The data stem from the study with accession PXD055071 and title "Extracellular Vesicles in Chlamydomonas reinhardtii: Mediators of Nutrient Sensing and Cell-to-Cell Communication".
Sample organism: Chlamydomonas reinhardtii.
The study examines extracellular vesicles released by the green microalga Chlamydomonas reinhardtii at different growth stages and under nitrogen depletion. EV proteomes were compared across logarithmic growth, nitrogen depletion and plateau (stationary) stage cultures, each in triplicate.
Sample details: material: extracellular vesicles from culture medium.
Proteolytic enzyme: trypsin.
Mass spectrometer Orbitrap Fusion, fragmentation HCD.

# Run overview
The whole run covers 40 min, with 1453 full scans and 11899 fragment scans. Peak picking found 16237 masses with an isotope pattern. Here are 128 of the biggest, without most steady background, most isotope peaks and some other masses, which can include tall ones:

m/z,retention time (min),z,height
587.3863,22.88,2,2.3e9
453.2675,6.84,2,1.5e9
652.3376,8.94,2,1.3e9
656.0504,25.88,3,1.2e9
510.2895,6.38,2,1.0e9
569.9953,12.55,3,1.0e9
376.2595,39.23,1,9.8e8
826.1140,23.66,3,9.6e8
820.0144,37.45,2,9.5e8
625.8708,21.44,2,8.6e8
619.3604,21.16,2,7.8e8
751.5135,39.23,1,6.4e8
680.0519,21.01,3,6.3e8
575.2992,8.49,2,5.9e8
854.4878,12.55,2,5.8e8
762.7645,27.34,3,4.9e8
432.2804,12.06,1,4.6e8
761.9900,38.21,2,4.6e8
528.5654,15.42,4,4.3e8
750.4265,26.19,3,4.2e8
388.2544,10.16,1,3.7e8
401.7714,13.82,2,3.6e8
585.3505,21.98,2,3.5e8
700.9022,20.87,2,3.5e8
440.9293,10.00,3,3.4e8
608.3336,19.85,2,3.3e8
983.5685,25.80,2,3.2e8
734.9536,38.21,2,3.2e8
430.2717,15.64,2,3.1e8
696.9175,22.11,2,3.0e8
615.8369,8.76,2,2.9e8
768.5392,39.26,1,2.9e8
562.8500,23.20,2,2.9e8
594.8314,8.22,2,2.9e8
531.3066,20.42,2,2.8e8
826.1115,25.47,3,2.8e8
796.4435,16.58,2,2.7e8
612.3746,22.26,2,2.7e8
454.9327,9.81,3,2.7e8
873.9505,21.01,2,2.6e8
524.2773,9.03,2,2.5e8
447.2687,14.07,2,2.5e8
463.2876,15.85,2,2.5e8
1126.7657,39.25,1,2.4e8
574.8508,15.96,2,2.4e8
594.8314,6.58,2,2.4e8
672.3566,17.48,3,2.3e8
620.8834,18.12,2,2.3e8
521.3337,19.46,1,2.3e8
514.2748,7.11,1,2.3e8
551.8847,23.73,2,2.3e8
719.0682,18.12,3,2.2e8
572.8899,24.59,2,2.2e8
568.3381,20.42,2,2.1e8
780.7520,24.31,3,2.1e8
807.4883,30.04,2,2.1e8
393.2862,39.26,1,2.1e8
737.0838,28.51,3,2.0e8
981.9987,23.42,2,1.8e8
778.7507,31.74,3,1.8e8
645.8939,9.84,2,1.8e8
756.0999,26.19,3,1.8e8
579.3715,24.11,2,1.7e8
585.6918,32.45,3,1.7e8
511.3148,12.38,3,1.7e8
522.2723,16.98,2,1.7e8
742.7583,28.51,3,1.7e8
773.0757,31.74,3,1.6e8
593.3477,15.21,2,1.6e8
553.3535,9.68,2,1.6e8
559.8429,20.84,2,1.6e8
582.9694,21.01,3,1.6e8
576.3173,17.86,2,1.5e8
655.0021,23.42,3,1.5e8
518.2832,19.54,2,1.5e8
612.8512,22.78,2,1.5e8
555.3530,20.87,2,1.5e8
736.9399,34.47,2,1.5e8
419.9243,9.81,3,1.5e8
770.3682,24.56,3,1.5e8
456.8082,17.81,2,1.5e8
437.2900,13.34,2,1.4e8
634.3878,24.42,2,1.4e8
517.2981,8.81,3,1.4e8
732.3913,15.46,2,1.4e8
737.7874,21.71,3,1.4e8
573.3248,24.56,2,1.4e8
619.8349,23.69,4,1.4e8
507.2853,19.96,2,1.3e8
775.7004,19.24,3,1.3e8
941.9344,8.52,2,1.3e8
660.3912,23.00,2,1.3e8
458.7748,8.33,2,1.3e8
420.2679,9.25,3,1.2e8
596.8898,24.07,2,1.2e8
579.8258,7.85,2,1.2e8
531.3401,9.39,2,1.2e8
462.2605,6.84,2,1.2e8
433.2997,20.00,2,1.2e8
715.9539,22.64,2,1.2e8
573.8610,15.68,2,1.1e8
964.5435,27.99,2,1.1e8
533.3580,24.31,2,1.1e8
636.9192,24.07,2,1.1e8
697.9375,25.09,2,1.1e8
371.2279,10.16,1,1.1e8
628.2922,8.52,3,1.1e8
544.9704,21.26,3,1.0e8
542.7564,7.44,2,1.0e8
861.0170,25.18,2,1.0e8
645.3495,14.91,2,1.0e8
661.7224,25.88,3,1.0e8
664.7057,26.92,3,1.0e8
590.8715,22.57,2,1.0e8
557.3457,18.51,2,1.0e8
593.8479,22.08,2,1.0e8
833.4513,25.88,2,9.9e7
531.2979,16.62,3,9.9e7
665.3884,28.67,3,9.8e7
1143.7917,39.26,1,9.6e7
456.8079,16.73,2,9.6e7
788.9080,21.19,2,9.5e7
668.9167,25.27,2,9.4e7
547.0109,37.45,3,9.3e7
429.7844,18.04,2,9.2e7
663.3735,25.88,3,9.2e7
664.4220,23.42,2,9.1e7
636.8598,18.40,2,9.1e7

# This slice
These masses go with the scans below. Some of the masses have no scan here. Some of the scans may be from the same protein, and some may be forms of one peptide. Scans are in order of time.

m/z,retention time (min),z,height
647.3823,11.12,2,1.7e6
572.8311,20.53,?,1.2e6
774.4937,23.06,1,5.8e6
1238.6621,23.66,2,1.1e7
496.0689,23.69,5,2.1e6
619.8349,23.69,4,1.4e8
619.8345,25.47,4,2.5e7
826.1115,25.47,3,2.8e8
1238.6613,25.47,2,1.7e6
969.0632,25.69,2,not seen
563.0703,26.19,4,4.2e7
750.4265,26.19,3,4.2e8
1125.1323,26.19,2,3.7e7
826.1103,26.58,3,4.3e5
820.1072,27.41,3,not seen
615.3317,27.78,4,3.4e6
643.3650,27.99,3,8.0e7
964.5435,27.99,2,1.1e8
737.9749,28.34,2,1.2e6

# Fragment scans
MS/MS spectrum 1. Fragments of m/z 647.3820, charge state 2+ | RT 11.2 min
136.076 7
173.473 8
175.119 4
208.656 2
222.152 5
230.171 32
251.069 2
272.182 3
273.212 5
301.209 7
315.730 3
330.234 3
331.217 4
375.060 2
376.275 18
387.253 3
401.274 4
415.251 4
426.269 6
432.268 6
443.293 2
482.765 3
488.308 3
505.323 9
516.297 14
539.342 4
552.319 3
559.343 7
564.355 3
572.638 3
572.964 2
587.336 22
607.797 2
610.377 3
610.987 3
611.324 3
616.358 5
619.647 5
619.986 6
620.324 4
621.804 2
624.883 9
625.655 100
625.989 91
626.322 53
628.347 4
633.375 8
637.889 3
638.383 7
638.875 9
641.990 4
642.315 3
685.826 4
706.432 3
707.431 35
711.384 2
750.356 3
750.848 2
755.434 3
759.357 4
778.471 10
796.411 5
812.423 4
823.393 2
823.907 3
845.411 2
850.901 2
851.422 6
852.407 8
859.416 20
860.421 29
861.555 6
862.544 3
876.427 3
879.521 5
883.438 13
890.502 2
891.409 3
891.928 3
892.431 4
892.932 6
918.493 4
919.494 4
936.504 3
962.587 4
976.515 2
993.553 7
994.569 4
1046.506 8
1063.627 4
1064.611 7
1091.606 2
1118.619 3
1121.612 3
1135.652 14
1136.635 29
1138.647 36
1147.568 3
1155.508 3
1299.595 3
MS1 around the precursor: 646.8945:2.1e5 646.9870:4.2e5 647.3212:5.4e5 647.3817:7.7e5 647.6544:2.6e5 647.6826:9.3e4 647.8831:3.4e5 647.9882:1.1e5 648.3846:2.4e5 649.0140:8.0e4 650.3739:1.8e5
Marked peaks: 707.431 y4 | 230.171 tag ion | 587.336 b4 | 376.275 y1 | 516.297 b3 | 778.471 y5 | 638.875 parent-NH3++ | 993.553 y7 | 301.209 b1 | 136.076 imm. Y | 638.383 parent-H2O++ | 559.343 a4 | 879.521 y6 | 273.212 a1 | 539.342 y2 | 919.494 b7 M+1 | 415.251 b2 | 918.493 b7 | 488.308 a3 | 610.377 y3 | 755.434 b6 | 387.253 a2 | 890.502 a7 | 976.515 y7-NH3
Peptide call: [TMT6plex]-ANTAPAYK[TMT6plex] (very high)
Source protein: Uncharacterized protein (CHLRE_09g392867v5, A0A2K3DCH9)

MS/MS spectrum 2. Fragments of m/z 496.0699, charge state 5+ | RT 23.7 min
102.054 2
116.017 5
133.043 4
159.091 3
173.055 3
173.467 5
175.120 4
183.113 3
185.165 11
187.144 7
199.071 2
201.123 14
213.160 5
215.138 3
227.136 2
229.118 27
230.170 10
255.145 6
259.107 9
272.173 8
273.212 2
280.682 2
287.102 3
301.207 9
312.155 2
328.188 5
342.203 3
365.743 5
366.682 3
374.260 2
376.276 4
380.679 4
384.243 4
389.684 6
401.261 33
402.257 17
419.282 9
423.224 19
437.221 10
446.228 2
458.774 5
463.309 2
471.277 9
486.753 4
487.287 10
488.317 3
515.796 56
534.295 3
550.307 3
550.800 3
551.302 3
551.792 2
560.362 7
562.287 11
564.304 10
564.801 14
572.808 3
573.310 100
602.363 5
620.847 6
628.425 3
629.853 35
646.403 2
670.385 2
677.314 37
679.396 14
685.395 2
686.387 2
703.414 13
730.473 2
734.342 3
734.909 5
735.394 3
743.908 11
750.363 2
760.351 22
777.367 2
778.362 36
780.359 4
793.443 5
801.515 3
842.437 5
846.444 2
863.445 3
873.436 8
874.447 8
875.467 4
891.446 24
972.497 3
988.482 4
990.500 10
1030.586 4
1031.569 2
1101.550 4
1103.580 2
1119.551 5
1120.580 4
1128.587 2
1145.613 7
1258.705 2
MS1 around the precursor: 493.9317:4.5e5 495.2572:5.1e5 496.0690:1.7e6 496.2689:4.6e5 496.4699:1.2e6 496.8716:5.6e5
Marked peaks: 573.310 y9++ | 515.796 y8++ | 677.314 b4 | 778.362 b5 | 629.853 y10++ | 401.261 y5++ | 229.118 internal-VE | 891.446 b6 | 760.351 b5-H2O | 402.257 b2 | 564.801 y9-NH3++ | 201.123 internal-VE-CO | 562.287 b3 | 743.908 y12++ | 185.165 internal-IV-CO | 487.287 y7++ | 564.304 y9-H2O++ | 230.170 tag ion | 301.207 b1 | 874.447 b6-H2O M+1 | 873.436 b6-H2O | 272.173 y2 | 1145.613 y9 | 187.144 internal-TI-CO | 255.145 y2-NH3 | 620.847 y10-H2O++ | 1119.551 b8 | 458.774 y6++ | 328.188 internal-VEV | 365.743 y4++ | 793.443 y13++ | 213.160 internal-IV | 734.909 y12-H2O++ | 1101.550 b8-H2O | 133.043 imm. C(cam) | 175.120 y1 | 384.243 b2-H2O | 1030.586 y8 | 215.138 internal-TI | 972.497 b7-H2O | 342.203 internal-IVE | 534.295 a3 | 173.055 internal-N[Deamidated]G | 863.445 a6 | 801.515 y5 | 735.394 y12-NH3++ | 750.363 a5 | 374.260 a2 | 1258.705 y10 | 1128.587 y9-NH3 | 102.054 imm. E | 273.212 a1 | 730.473 y4 | 670.385 y11-H2O++
Peptide call: [TMT6plex]-ATC[Carbamidomethyl]DTIVEVLN[Deamidated]GGDATK[TMT6plex]PR (very high)
Source protein: Uncharacterized protein (CHLRE_09g392867v5, A0A2K3DCH9)

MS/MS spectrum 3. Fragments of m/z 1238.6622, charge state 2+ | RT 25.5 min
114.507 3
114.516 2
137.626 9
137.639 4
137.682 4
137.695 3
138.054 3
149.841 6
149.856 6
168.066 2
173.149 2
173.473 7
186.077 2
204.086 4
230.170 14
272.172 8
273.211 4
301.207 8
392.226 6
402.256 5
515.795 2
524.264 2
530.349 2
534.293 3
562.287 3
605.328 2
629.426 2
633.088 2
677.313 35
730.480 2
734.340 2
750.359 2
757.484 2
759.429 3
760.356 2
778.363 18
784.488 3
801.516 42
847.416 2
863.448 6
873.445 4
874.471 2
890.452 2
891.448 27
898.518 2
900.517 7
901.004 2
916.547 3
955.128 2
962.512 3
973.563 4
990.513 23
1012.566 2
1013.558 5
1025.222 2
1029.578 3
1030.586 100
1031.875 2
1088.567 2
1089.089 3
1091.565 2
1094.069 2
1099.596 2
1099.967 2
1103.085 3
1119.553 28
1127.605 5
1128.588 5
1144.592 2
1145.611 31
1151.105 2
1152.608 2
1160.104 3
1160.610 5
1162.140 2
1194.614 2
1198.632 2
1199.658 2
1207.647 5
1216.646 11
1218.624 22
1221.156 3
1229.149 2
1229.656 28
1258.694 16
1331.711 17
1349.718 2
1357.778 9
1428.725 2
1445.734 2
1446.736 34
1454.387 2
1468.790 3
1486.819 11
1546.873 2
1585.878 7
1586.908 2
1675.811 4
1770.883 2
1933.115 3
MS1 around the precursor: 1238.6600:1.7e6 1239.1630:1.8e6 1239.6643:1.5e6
Same neutral mass as scan 2, in a different charge state, but 2 min later. Shared peaks include that scan's b6, b8, y2, y4, y5, y8, y9 and y10.
Marked peaks: 1030.586 y8 | 801.516 y5 | 677.313 b4 | 1446.736 b11 | 1145.611 y9 | 1229.656 parent-H2O++ | 1119.553 b8 | 891.448 b6 | 990.513 b7 | 1218.624 b9 | 778.363 b5 | 1331.711 b10 | 1258.694 y10 | 230.170 tag ion | 1486.819 y12 | 1357.778 y11 | 301.207 b1 | 272.172 y2 | 900.517 y15++ | 1585.878 y13 | 863.448 a6 | 402.256 b2 | 1128.588 y9-NH3 | 1013.558 y8-NH3 | 1127.605 y9-H2O | 973.563 y7 | 873.445 b6-H2O | 273.211 a1 | 1675.811 b14 | 562.287 b3 | 1103.085 b17++ | 784.488 y5-NH3 | 534.293 a3 | 1468.790 y12-H2O | 916.547 y6 | 629.426 y3 | 1088.567 y18++ | 730.480 y4 | 1012.566 y8-H2O | 1094.069 b17-H2O++ | 530.349 internal-ATK[TMT6plex] | 1428.725 b11-H2O | 760.356 b5-H2O | 1091.565 a8
Peptide call: [TMT6plex]-ATC[Carbamidomethyl]DTIVEVLN[Deamidated]GGDATK[TMT6plex]PR (very high)
Source protein: Uncharacterized protein (CHLRE_09g392867v5, A0A2K3DCH9)

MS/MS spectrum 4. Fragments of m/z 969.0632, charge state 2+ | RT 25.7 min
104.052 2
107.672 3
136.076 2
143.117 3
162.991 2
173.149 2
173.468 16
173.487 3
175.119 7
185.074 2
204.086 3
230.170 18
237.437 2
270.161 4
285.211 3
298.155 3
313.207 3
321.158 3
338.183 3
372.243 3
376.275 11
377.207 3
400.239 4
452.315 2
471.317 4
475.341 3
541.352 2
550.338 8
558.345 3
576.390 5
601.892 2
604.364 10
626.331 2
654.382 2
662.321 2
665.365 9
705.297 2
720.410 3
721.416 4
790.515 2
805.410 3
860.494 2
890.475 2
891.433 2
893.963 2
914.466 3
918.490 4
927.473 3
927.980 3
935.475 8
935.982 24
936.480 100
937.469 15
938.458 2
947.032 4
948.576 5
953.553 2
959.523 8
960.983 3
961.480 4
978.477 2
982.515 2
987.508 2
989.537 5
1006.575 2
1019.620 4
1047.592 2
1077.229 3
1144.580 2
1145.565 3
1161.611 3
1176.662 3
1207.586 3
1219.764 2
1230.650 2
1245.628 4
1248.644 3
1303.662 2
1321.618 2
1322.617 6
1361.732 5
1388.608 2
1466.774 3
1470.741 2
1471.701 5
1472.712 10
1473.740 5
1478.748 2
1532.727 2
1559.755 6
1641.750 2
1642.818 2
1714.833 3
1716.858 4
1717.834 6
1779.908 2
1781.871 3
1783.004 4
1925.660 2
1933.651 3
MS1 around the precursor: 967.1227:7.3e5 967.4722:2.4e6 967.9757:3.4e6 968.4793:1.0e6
Marked peaks: 230.170 tag ion | 376.275 y1 | 576.390 y3 | 1361.732 b12 | 948.576 y7 | 989.537 b8 | 1019.620 y8 | 471.317 b3 | 918.490 b7 | 805.410 b6 | 1248.644 b11 | 475.341 y2 | 558.345 b4 | 1219.764 y10 | 790.515 y5 | 1230.650 b11-H2O
Peptide call: [TMT6plex]-GLASC[Carbamidomethyl]SLAGTTLTVK[TMT6plex] (high)
Source protein: Uncharacterized protein (CHLRE_09g392867v5, A0A2K3DCH9)

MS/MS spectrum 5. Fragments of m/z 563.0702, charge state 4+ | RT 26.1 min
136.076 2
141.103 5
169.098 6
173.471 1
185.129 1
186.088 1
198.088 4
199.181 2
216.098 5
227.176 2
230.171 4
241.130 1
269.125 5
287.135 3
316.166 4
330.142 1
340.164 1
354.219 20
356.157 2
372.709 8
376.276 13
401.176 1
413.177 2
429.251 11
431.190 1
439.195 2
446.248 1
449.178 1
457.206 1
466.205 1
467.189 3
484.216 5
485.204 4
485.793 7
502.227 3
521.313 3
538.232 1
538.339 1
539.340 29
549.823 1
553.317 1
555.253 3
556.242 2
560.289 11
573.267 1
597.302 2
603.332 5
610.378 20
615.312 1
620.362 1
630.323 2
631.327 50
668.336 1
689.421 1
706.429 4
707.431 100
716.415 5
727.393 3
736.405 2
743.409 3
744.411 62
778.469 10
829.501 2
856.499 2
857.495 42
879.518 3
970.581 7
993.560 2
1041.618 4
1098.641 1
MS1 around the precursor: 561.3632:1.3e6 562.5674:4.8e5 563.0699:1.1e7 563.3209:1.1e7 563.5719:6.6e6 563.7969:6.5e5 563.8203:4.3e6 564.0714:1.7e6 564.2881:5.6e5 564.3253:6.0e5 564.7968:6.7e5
Relative to scan 1, the neutral mass is about 955.50 Da heavier. The peaks in common include that scan's y1, y2, y3, y4, y5, y6 and y7.
Marked peaks: 707.431 y4 | 744.411 b5 | 631.327 b4 | 857.495 b6 | 539.340 y2 | 354.219 y4++ | 610.378 y3 | 376.276 y1 | 560.289 b3 | 778.469 y5 | 970.581 b7 | 169.098 internal-AP | 141.103 internal-AP-CO | 216.098 internal-TN | 603.332 a4 | 716.415 a5 | 269.125 internal-TNA-H2O | 198.088 internal-TN-H2O | 1041.618 b8 | 230.171 tag ion | 879.518 y6 | 287.135 internal-TNA | 829.501 a6 | 993.560 y7 | 199.181 internal-LL-CO | 227.176 internal-LL | 136.076 imm. Y | 1098.641 b9 | 186.088 internal-NA | 330.142 internal-GSAN | 185.129 internal-AL | 446.248 b2 | 689.421 y4-H2O
Peptide call: [TMT6plex]-DTNALLLAGSANTAPAYK[TMT6plex] (very high)
Source protein: Uncharacterized protein (CHLRE_09g392867v5, A0A2K3DCH9)

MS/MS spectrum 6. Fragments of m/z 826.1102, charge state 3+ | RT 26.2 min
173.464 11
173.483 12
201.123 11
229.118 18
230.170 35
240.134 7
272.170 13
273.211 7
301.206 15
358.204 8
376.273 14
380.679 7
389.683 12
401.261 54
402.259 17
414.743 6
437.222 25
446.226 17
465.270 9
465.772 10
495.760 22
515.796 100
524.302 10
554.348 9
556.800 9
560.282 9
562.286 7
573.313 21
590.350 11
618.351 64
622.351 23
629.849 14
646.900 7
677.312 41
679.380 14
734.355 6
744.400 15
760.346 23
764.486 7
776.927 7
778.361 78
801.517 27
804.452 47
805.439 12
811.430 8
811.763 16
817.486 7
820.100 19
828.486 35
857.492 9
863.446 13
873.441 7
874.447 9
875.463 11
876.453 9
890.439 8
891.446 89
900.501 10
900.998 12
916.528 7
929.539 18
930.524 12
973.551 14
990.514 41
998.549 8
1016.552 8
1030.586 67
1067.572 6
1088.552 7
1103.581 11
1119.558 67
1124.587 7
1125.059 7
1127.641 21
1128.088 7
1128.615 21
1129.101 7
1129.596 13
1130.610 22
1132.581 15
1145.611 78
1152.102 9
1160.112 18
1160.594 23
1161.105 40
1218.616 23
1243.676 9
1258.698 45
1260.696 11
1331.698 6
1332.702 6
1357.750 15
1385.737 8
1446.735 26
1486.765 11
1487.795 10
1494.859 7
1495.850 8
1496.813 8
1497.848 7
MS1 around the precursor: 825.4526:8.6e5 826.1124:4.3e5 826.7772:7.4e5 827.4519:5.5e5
Same neutral mass as scan 3, at another charge. Recurring here: that scan's y6, y7, y8, y9, y10, y11, y15++ and y18++.
Marked peaks: 515.796 y8++ | 891.446 b6 | 778.361 b5 | 1145.611 y9 | 1119.558 b8 | 1030.586 y8 | 401.261 y5++ | 1258.698 y10 | 677.312 b4 | 990.514 b7 | 230.170 tag ion | 801.517 y5 | 1446.735 b11 | 1218.616 b9 | 760.346 b5-H2O | 573.313 y9++ | 820.100 parent-H2O+++ | 229.118 internal-VE | 402.259 b2 | 301.206 b1 | 1357.750 y11 | 973.551 y7 | 629.849 y10++ | 679.380 y11++ | 272.170 y2 | 863.446 a6 | 900.998 y15++ M+1 | 201.123 internal-VE-CO | 900.501 y15++ | 1088.552 y18++ | 873.441 b6-H2O | 562.286 b3 | 273.211 a1 | 916.528 y6 | 1332.702 b10 M+1 | 1331.698 b10
Peptide call: [TMT6plex]-ATC[Carbamidomethyl]DTIVEVLN[Deamidated]GGDATK[TMT6plex]PR (very high)
Source protein: Uncharacterized protein (CHLRE_09g392867v5, A0A2K3DCH9)

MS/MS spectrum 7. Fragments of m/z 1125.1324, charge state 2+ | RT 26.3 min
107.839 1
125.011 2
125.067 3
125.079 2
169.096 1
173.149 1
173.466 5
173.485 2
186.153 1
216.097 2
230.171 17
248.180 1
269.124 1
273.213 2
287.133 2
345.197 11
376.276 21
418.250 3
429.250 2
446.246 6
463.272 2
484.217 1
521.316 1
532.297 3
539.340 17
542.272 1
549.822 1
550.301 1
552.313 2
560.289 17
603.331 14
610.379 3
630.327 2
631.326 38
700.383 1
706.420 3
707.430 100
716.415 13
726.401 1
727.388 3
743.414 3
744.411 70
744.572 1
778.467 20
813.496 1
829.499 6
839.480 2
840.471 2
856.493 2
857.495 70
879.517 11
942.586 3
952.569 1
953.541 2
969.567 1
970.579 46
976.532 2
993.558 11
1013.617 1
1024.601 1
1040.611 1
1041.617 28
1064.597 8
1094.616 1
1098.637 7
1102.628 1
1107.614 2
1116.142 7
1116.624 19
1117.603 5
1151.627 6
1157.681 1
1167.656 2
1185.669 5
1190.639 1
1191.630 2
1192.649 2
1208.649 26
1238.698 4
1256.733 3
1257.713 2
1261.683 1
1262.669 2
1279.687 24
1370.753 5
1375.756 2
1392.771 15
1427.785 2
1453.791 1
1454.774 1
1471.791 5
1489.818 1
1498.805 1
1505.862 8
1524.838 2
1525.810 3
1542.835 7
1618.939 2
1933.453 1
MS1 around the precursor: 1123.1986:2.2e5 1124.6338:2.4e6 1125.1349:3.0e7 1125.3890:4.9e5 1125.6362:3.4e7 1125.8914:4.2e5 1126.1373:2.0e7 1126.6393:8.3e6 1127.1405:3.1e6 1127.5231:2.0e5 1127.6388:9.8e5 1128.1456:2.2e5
Same neutral mass as scan 5, at another charge and at about the same time. The peaks in common include that scan's b9, y1, y2, y3, y4, y5, y6 and y7.
Marked peaks: 707.430 y4 | 744.411 b5 | 857.495 b6 | 970.579 b7 | 631.326 b4 | 1041.617 b8 | 1208.649 y10 | 1279.687 y11 | 376.276 y1 | 778.467 y5 | 1116.624 parent-NH3++ | 539.340 y2 | 230.171 tag ion | 560.289 b3 | 1392.771 y12 | 603.331 a4 | 716.415 a5 | 879.517 y6 | 993.558 y7 | 345.197 b1 | 1505.862 y13 | 1064.597 y8 | 1098.637 b9 | 1542.835 b14 | 1151.627 y9 | 829.499 a6 | 446.246 b2 | 1370.753 b12 | 1185.669 b10 | 1471.791 b13 | 1238.698 b11-H2O | 727.388 b5-NH3 | 942.586 a7 | 532.297 a3 | 1525.810 b14-NH3 | 610.379 y3 | 418.250 a2 | 1524.838 b14-H2O | 1191.630 y10-NH3 | 1618.939 y14 | 1375.756 y12-NH3 | 840.471 b6-NH3 | 1262.669 y11-NH3 | 839.480 b6-H2O | 976.532 y7-NH3 | 1167.656 b10-H2O | 216.097 internal-TN | 287.133 internal-TNA | 952.569 b7-H2O | 1157.681 a10 | 1190.639 y10-H2O | 1453.791 b13-H2O | 1454.774 b13-NH3 | 169.096 internal-AP | 269.124 internal-TNA-H2O | 726.401 b5-H2O | 1013.617 a8 | 1261.683 y11-H2O
Peptide call: [TMT6plex]-DTNALLLAGSANTAPAYK[TMT6plex] (very high)
Source protein: Uncharacterized protein (CHLRE_09g392867v5, A0A2K3DCH9)

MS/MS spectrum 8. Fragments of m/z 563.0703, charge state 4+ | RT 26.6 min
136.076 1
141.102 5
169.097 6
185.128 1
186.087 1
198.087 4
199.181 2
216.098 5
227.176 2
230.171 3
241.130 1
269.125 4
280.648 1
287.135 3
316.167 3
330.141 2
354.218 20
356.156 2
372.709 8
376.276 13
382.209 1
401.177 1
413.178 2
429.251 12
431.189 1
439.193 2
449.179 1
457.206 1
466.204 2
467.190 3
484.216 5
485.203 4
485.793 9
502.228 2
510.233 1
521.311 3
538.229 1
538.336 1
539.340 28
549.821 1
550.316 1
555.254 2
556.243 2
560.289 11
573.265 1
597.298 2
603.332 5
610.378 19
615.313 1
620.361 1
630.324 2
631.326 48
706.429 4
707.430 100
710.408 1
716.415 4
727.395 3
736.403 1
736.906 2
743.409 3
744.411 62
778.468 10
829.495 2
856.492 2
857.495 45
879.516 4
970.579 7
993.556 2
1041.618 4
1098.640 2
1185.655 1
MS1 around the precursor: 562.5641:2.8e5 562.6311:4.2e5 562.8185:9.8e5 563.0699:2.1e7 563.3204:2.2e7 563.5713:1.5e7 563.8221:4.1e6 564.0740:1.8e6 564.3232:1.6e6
Same precursor as scan 5. Recurring here: scan 5's y1, y2, y3, y4, y4++, y5, y6 and y7.
Marked peaks: 707.430 y4 | 744.411 b5 | 631.326 b4 | 857.495 b6 | 539.340 y2 | 354.218 y4++ | 610.378 y3 | 376.276 y1 | 560.289 b3 | 778.468 y5 | 970.579 b7 | 169.097 internal-AP | 216.098 internal-TN | 141.102 internal-AP-CO | 603.332 a4 | 269.125 internal-TNA-H2O | 1041.618 b8 | 198.087 internal-TN-H2O | 879.516 y6 | 716.415 a5 | 287.135 internal-TNA | 230.171 tag ion | 1098.640 b9 | 829.495 a6 | 993.556 y7 | 227.176 internal-LL | 199.181 internal-LL-CO | 330.141 internal-GSAN | 185.128 internal-AL | 186.087 internal-NA | 136.076 imm. Y
Peptide call: [TMT6plex]-DTNALLLAGSANTAPAYK[TMT6plex] (very high)
Source protein: Uncharacterized protein (CHLRE_09g392867v5, A0A2K3DCH9)

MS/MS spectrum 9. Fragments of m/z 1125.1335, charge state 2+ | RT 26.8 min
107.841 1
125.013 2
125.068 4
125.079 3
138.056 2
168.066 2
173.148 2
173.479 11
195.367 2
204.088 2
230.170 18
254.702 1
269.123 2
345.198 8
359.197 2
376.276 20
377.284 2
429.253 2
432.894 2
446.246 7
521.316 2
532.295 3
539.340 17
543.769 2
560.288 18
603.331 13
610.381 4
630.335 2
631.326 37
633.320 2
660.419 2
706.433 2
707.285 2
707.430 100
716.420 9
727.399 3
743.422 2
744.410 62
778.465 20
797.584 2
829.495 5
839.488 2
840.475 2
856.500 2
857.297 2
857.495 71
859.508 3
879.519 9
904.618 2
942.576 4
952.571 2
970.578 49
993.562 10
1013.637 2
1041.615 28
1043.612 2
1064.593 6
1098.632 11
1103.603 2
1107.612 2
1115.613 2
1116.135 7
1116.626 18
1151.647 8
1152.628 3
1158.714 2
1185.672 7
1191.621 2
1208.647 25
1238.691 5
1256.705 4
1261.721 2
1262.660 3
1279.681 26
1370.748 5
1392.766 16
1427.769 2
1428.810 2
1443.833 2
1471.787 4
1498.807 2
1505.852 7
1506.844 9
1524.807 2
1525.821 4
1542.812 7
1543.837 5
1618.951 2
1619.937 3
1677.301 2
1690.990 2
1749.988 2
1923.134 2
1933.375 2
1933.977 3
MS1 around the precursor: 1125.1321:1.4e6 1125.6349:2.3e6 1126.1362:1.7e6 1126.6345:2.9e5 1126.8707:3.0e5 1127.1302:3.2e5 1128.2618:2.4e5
Same neutral mass as scan 8, in a different charge state and at about the same time. Recurring here: scan 8's b9, y1, y2, y3, y4, y5, y6 and y7.
Marked peaks: 707.430 y4 | 857.495 b6 | 744.410 b5 | 970.578 b7 | 631.326 b4 | 1041.615 b8 | 1279.681 y11 | 1208.647 y10 | 376.276 y1 | 778.465 y5 | 560.288 b3 | 1116.626 parent-NH3++ | 230.170 tag ion | 539.340 y2 | 1392.766 y12 | 603.331 a4 | 1098.632 b9 | 993.562 y7 | 879.519 y6 | 1506.844 y13 M+1 | 345.198 b1 | 446.246 b2 | 1116.135 parent-H2O++ | 1505.852 y13 | 1185.672 b10 | 1064.593 y8 | 1370.748 b12 | 829.495 a6 | 1238.691 b11-H2O | 1471.787 b13 | 610.381 y3 | 1256.705 b11 | 1525.821 b14-NH3 | 1262.660 y11-NH3 | 532.295 a3 | 1618.951 y14 | 840.475 b6-NH3 | 1191.621 y10-NH3 | 1524.807 b14-H2O | 952.571 b7-H2O | 839.488 b6-H2O
Peptide call: [TMT6plex]-DTNALLLAGSANTAPAYK[TMT6plex] (very high)
Source protein: Uncharacterized protein (CHLRE_09g392867v5, A0A2K3DCH9)

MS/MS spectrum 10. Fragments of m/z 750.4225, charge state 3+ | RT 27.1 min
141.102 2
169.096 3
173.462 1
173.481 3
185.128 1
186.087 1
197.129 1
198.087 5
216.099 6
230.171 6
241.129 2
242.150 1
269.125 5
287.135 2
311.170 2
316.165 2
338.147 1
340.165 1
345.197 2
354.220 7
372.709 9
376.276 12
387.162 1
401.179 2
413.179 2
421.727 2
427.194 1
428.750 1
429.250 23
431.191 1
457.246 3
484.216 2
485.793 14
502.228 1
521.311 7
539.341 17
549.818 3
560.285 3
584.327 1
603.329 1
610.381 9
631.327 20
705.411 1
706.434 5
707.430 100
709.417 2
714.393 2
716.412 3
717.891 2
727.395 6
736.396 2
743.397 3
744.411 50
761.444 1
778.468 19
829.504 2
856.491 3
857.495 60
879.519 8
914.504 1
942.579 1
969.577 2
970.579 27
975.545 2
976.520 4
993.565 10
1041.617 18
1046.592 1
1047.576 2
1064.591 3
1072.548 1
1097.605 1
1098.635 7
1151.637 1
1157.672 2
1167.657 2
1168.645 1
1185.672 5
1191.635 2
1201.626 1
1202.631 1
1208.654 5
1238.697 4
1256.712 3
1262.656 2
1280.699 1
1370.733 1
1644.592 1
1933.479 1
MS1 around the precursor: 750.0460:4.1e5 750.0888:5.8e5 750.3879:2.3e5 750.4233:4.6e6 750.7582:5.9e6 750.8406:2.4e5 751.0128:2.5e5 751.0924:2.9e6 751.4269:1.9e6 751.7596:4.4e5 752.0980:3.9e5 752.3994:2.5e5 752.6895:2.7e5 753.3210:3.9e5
The same neutral mass as scan 7, in a different charge state. Shared peaks include scan 7's y3, y4, y5, y6, y7, y8, y9 and y10.
Marked peaks: 707.430 y4 | 857.495 b6 | 744.411 b5 | 970.579 b7 | 631.327 b4 | 778.468 y5 | 1041.617 b8 | 539.341 y2 | 376.276 y1 | 993.565 y7 | 610.381 y3 | 879.519 y6 | 354.220 y4++ | 1098.635 b9 | 216.099 internal-TN | 727.395 b5-NH3 | 230.171 tag ion | 269.125 internal-TNA-H2O | 1185.672 b10 | 198.087 internal-TN-H2O | 1208.654 y10 | 976.520 y7-NH3 | 1238.697 b11-H2O | 169.096 internal-AP | 1064.591 y8 | 1256.712 b11 | 560.285 b3 | 716.412 a5 | 1167.657 b10-H2O | 287.135 internal-TNA | 1191.635 y10-NH3 | 829.504 a6 | 141.102 internal-AP-CO | 975.545 y7-H2O | 345.197 b1 | 1157.672 a10 | 1262.656 y11-NH3 | 1047.576 y8-NH3 | 242.150 internal-LAG | 942.579 a7 | 185.128 internal-AL | 186.087 internal-NA | 761.444 y5-NH3 | 1046.592 y8-H2O | 1168.645 b10-NH3 | 603.329 a4 | 1370.733 b12 | 1151.637 y9
Peptide call: [TMT6plex]-DTNALLLAGSANTAPAYK[TMT6plex] (very high)
Source protein: Uncharacterized protein (CHLRE_09g392867v5, A0A2K3DCH9)

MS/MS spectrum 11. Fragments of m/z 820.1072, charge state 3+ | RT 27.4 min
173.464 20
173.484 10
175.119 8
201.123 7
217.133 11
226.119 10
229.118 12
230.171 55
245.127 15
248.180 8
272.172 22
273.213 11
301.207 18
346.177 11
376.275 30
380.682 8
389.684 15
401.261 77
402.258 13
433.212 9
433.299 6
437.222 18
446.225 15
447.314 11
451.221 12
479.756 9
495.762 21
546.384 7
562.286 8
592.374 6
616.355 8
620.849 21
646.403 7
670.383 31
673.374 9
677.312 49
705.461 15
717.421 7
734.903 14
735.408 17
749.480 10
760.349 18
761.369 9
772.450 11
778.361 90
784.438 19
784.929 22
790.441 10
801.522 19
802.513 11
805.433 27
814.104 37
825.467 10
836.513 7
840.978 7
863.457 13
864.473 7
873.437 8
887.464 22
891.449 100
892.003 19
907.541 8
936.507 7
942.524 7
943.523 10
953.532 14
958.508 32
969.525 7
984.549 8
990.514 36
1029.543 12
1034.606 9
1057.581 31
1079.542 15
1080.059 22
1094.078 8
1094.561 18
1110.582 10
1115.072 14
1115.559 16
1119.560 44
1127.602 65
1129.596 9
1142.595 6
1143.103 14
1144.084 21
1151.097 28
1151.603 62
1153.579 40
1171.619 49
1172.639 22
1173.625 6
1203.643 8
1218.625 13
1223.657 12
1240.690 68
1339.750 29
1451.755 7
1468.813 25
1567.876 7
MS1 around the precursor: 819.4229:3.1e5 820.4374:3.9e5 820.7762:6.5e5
Compared with scan 6, the neutral mass is about 18.01 Da lighter. Shared peaks include that scan's b5, b6, b7, b8, b9, y2, y5 and y5++. Shifted by that mass, divided by the ion's charge: that scan's y9 to 1127.602, y10 to 1240.690, y10++ to 620.849, y11 to 1339.750, y11++ to 670.383.
Marked peaks: 891.449 b6 | 778.361 b5 | 401.261 y5++ | 1240.690 y10 | 1127.602 y9 | 230.171 tag ion | 677.312 b4 | 1119.560 b8 | 814.104 parent-H2O+++ | 990.514 b7 | 670.383 y11++ | 1339.750 y11 | 1468.813 y12 | 272.172 y2 | 620.849 y10++ | 784.438 y13++ | 801.522 y5 | 760.349 b5-H2O | 301.207 b1 | 735.408 y12++ M+1 | 1079.542 y18++ | 1143.103 b18++ M+1 | 734.903 y12++ | 402.258 b2 | 1218.625 b9 | 1223.657 y10-NH3 | 229.118 internal-VE | 273.213 a1 | 1110.582 y9-NH3 | 175.119 y1 | 873.437 b6-H2O | 1094.078 b17++ | 562.286 b3 | 1451.755 y12-NH3 | 201.123 internal-VE-CO | 840.978 y14++ | 1567.876 y13 | 1142.595 b18++
Peptide call: [TMT6plex]-ATC[Carbamidomethyl]DTIVEVLN[Ammonia-loss]GGDATK[TMT6plex]PR (moderate)
Source protein: Uncharacterized protein (CHLRE_09g392867v5, A0A2K3DCH9), if the peptide is right

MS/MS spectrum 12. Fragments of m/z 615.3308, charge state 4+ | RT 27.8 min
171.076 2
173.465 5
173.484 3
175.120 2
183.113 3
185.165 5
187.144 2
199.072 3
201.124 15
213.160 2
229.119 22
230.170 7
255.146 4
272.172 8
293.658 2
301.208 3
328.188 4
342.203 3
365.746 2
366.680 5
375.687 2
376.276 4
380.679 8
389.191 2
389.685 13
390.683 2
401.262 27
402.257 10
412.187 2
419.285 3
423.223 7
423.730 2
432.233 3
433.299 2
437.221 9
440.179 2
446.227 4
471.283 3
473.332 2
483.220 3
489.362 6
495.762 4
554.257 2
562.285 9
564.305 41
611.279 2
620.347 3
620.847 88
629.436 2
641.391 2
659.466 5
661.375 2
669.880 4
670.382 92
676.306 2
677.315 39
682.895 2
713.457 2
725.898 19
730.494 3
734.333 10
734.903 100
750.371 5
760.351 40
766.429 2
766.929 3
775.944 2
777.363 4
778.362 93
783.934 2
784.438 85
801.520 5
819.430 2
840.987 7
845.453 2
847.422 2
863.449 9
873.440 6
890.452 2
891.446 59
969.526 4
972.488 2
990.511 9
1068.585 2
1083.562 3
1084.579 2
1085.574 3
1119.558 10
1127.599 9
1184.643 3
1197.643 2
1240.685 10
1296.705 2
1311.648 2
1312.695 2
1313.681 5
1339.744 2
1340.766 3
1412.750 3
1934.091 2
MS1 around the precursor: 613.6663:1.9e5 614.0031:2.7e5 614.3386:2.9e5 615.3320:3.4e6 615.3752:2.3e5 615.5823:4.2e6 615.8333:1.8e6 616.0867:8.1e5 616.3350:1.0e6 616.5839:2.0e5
Relative to scan 6, this peptide measures about 18.01 Da lighter. Shared peaks include scan 6's b4, b5, b6, b7, b8, y2, y5 and y5++. Moved by the same mass, divided by the ion's charge: scan 6's y9 to 1127.599, y9++ to 564.305, y10 to 1240.685, y10++ to 620.847, y11 to 1339.744.
Marked peaks: 734.903 y12++ | 778.362 b5 | 670.382 y11++ | 620.847 y10++ | 784.438 y13++ | 891.446 b6 | 564.305 y9++ | 760.351 b5-H2O | 677.315 b4 | 401.262 y5++ | 229.119 internal-VE | 725.898 y12-H2O++ | 201.124 internal-VE-CO | 1119.558 b8 | 402.257 b2 | 1240.685 y10 | 863.449 a6 | 562.285 b3 | 990.511 b7 | 1127.599 y9 | 272.172 y2 | 230.170 tag ion | 840.987 y14++ | 873.440 b6-H2O | 750.371 a5 | 801.520 y5 | 185.165 internal-IV-CO | 255.146 y2-NH3 | 328.188 internal-VEV | 301.208 b1 | 1085.574 b17-NH3++ | 342.203 internal-IVE | 1339.744 y11 | 629.436 y3 | 661.375 y11-H2O++ | 175.120 y1 | 213.160 internal-IV | 365.746 y4++ | 713.457 y4-NH3
Peptide call: [TMT6plex]-ATC[Carbamidomethyl]DTIVEVLN[Ammonia-loss]GGDATK[TMT6plex]PR (moderate)
Source protein: Uncharacterized protein (CHLRE_09g392867v5, A0A2K3DCH9), if the peptide is right

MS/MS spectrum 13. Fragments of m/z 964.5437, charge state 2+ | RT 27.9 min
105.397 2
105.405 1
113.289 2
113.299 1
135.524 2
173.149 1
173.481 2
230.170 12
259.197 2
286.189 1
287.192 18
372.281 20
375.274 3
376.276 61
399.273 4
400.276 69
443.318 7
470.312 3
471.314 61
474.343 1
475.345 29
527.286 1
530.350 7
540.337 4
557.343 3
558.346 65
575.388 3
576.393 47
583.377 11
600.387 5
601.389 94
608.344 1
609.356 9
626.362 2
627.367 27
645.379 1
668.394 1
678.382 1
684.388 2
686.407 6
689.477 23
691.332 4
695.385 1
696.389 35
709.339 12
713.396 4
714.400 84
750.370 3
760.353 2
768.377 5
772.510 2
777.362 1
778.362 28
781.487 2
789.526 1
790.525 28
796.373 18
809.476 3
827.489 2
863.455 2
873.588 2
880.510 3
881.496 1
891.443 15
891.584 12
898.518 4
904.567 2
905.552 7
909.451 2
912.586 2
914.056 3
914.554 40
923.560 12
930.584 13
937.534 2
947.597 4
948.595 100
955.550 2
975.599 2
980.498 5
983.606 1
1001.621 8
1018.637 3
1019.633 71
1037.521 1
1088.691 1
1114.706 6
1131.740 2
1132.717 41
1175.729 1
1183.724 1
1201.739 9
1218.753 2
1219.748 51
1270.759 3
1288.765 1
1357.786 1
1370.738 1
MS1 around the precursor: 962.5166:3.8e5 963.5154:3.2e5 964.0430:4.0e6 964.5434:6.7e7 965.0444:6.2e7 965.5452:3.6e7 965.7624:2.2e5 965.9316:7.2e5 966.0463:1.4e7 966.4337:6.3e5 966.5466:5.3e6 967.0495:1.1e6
Compared with scan 4, this peptide measures about 9.04 Da lighter. The peaks in common include that scan's b4, y1, y2, y3, y5, y7, y8 and y10. Moved by the same mass: scan 4's b6 to 796.373, b7 to 909.451, b8 to 980.498.
Marked peaks: 948.595 y7 | 1019.633 y8 | 400.276 b2 | 558.346 b4 | 471.314 b3 | 376.276 y1 | 1219.748 y10 | 576.393 y3 | 1132.717 y9 | 475.345 y2 | 790.525 y5 | 778.362 b6-H2O | 689.477 y4 | 372.281 a2 | 287.192 b1 | 796.373 b6 | 891.443 b7-H2O | 930.584 y7-H2O | 230.170 tag ion | 709.339 b5 | 1201.739 y10-H2O | 1001.621 y8-H2O | 443.318 a3 | 530.350 a4 | 1114.706 y9-H2O | 980.498 b8 | 768.377 a6 | 691.332 b5-H2O | 540.337 b4-H2O | 909.451 b7 | 772.510 y5-H2O | 259.197 a1 | 1370.738 y11 | 1037.521 b9
Peptide call: [TMT6plex]-GLASC[Trioxidation]SLAGTTLTVK[TMT6plex] (high)
Source protein: Uncharacterized protein (CHLRE_09g392867v5, A0A2K3DCH9)

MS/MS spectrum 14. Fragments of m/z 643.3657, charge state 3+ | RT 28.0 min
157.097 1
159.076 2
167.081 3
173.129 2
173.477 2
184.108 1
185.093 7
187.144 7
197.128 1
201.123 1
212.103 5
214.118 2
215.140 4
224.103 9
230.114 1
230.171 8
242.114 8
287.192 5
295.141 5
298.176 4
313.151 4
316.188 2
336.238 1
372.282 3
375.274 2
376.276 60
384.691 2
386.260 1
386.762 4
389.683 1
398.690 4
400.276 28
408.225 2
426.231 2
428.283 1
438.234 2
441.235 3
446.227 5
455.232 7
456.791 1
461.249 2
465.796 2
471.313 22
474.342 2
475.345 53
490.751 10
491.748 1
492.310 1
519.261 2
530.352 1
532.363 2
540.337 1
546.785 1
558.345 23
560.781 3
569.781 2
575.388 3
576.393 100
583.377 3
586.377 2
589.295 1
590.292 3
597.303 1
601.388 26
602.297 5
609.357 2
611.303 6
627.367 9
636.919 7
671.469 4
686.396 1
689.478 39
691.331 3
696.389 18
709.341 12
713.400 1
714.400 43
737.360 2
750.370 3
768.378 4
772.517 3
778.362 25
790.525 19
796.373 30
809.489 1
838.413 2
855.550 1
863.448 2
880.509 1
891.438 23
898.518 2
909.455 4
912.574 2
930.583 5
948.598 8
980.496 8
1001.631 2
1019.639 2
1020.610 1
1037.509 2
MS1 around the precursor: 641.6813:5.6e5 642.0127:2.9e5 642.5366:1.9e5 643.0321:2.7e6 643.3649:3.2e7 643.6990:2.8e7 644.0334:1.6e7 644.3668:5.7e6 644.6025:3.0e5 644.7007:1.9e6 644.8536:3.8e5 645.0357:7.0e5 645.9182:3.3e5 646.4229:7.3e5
Same neutral mass as scan 13, in a different charge state and at about the same time. Shared peaks include scan 13's b9, y1, y2, y3, y4, y5, y7 and y8.
Marked peaks: 576.393 y3 | 376.276 y1 | 475.345 y2 | 689.478 y4 | 796.373 b6 | 400.276 b2 | 778.362 b6-H2O | 558.345 b4 | 891.438 b7-H2O | 471.313 b3 | 790.525 y5 | 709.341 b5 | 980.496 b8 | 948.598 y7 | 230.171 tag ion | 187.144 internal-TL-CO | 930.583 y7-H2O | 212.103 internal-AGT-H2O | 287.192 b1 | 215.140 internal-TL | 386.762 y5-H2O++ | 768.378 a6 | 909.455 b7 | 671.469 y4-H2O | 298.176 internal-TTL-H2O | 772.517 y5-H2O | 372.282 a2 | 691.331 b5-H2O | 1019.639 y8 | 465.796 y7-H2O++ | 1037.509 b9 | 173.129 internal-SL-CO | 159.076 internal-AS | 316.188 internal-TTL | 230.114 internal-AGT | 530.352 a4 | 201.123 internal-SL | 540.337 b4-H2O | 197.128 internal-TL-H2O | 336.238 y4-H2O++
Peptide call: [TMT6plex]-GLASC[Trioxidation]SLAGTTLTVK[TMT6plex] (high)
Source protein: Uncharacterized protein (CHLRE_09g392867v5, A0A2K3DCH9)

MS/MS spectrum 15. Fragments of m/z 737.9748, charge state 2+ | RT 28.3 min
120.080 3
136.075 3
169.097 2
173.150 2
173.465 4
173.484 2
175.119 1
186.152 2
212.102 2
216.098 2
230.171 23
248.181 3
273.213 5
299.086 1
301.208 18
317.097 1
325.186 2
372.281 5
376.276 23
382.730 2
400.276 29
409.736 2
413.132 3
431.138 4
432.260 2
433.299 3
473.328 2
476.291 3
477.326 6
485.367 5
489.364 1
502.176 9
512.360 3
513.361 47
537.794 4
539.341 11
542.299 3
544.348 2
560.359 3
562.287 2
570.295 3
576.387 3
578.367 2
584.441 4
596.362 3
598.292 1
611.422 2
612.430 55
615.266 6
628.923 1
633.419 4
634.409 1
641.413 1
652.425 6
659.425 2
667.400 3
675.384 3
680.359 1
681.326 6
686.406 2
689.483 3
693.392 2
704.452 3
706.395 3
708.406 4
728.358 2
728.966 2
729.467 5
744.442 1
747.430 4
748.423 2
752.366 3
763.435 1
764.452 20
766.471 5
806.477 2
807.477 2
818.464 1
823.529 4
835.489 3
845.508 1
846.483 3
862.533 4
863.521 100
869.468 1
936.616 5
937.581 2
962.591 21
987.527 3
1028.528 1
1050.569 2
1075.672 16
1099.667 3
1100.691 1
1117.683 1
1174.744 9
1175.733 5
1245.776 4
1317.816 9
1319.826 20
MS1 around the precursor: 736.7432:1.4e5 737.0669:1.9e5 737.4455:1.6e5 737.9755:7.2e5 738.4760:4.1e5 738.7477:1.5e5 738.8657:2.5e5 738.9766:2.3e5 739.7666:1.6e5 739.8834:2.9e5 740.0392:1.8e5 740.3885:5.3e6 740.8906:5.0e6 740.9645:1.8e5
Marked peaks: 863.521 y5 | 612.430 b4 | 513.361 b3 | 400.276 b2 | 230.171 tag ion | 376.276 y1 | 962.591 y6 | 301.208 b1 | 1075.672 y7 | 539.341 y2 | 1174.744 y8 | 652.425 y3 | 936.616 b7 | 273.213 a1 | 766.471 y4 | 372.281 a2 | 485.367 a3 | 729.467 parent-NH3++ | 823.529 b6 | 136.075 imm. Y | 1099.667 b8 | 728.966 parent-H2O++ | 212.102 internal-PN | 325.186 internal-PNL | 432.260 y5++
Peptide call: [TMT6plex]-AVIVPNLYK[TMT6plex] (very high)
Source protein: Uncharacterized protein (CHLRE_09g392867v5, A0A2K3DCH9)

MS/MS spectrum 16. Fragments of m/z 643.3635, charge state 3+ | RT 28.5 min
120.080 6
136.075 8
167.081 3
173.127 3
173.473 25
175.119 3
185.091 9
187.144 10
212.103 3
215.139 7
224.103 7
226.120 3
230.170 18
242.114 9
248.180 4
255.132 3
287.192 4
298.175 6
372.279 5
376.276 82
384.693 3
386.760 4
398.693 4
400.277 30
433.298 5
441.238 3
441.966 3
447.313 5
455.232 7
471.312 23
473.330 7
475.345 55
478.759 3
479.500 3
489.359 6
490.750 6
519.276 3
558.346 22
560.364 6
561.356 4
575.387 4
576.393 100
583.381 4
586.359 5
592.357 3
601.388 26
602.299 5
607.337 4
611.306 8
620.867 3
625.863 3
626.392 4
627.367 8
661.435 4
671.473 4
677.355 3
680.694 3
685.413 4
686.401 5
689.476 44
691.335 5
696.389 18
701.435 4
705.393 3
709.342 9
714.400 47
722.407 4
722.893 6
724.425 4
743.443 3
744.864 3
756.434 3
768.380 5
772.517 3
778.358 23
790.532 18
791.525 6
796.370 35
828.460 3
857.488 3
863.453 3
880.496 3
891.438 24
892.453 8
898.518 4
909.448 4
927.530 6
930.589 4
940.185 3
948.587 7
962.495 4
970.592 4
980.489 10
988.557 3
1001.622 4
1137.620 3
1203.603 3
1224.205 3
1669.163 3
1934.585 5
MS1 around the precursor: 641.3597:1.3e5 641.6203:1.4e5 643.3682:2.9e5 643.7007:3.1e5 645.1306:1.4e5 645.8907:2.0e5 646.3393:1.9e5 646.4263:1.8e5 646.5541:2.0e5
The same neutral mass as scan 13, at another charge. Recurring here: that scan's b7, b8, y1, y2, y3, y4, y5 and y7.
Marked peaks: 576.393 y3 | 376.276 y1 | 475.345 y2 | 689.476 y4 | 796.370 b6 | 400.277 b2 | 891.438 b7-H2O | 471.312 b3 | 778.358 b6-H2O | 558.346 b4 | 230.170 tag ion | 790.532 y5 | 980.489 b8 | 187.144 internal-TL-CO | 709.342 b5 | 215.139 internal-TL | 948.587 y7 | 372.279 a2 | 768.380 a6 | 691.335 b5-H2O | 287.192 b1 | 671.473 y4-H2O | 1001.622 y8-H2O | 930.589 y7-H2O | 386.760 y5-H2O++ | 909.448 b7 | 772.517 y5-H2O | 677.355 y11-NH3++
Peptide call: [TMT6plex]-GLASC[Trioxidation]SLAGTTLTVK[TMT6plex] (high)
Source protein: Uncharacterized protein (CHLRE_09g392867v5, A0A2K3DCH9)

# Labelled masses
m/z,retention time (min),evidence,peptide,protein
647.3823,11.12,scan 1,[TMT6plex]-ANTAPAYK[TMT6plex],Uncharacterized protein (A0A2K3DCH9)
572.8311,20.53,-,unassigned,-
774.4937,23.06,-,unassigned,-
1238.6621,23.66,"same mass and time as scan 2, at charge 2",[TMT6plex]-ATC[Carbamidomethyl]DTIVEVLN[Deamidated]GGDATK[TMT6plex]PR,Uncharacterized protein (A0A2K3DCH9)
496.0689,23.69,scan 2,[TMT6plex]-ATC[Carbamidomethyl]DTIVEVLN[Deamidated]GGDATK[TMT6plex]PR,Uncharacterized protein (A0A2K3DCH9)
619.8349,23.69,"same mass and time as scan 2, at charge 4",[TMT6plex]-ATC[Carbamidomethyl]DTIVEVLN[Deamidated]GGDATK[TMT6plex]PR,Uncharacterized protein (A0A2K3DCH9)
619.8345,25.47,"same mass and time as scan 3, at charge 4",[TMT6plex]-ATC[Carbamidomethyl]DTIVEVLN[Deamidated]GGDATK[TMT6plex]PR,Uncharacterized protein (A0A2K3DCH9)
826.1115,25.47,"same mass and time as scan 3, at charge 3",[TMT6plex]-ATC[Carbamidomethyl]DTIVEVLN[Deamidated]GGDATK[TMT6plex]PR,Uncharacterized protein (A0A2K3DCH9)
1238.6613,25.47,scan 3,[TMT6plex]-ATC[Carbamidomethyl]DTIVEVLN[Deamidated]GGDATK[TMT6plex]PR,Uncharacterized protein (A0A2K3DCH9)
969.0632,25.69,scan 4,[TMT6plex]-GLASC[Carbamidomethyl]SLAGTTLTVK[TMT6plex],Uncharacterized protein (A0A2K3DCH9)
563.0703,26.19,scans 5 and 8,[TMT6plex]-DTNALLLAGSANTAPAYK[TMT6plex],Uncharacterized protein (A0A2K3DCH9)
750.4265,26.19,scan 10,[TMT6plex]-DTNALLLAGSANTAPAYK[TMT6plex],Uncharacterized protein (A0A2K3DCH9)
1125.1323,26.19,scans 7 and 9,[TMT6plex]-DTNALLLAGSANTAPAYK[TMT6plex],Uncharacterized protein (A0A2K3DCH9)
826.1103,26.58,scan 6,[TMT6plex]-ATC[Carbamidomethyl]DTIVEVLN[Deamidated]GGDATK[TMT6plex]PR,Uncharacterized protein (A0A2K3DCH9)
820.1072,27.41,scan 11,[TMT6plex]-ATC[Carbamidomethyl]DTIVEVLN[Ammonia-loss]GGDATK[TMT6plex]PR (uncertain),"Uncharacterized protein (A0A2K3DCH9), if the peptide is right"
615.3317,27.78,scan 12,[TMT6plex]-ATC[Carbamidomethyl]DTIVEVLN[Ammonia-loss]GGDATK[TMT6plex]PR (uncertain),"Uncharacterized protein (A0A2K3DCH9), if the peptide is right"
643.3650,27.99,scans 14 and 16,[TMT6plex]-GLASC[Trioxidation]SLAGTTLTVK[TMT6plex],Uncharacterized protein (A0A2K3DCH9)
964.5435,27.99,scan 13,[TMT6plex]-GLASC[Trioxidation]SLAGTTLTVK[TMT6plex],Uncharacterized protein (A0A2K3DCH9)
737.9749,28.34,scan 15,[TMT6plex]-AVIVPNLYK[TMT6plex],Uncharacterized protein (A0A2K3DCH9)

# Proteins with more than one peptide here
- Scans 1, 2, 3, 4, 5, 6, 7, 8, 9, 10, 13, 14, 15 and 16: 5 peptides of Uncharacterized protein (CHLRE_09g392867v5, A0A2K3DCH9). These scans cover residues 1195-1209, 1228-1245, 1251-1259 and 1395-1413 of its 4389 residues. Scans 11 and 12 may belong here too.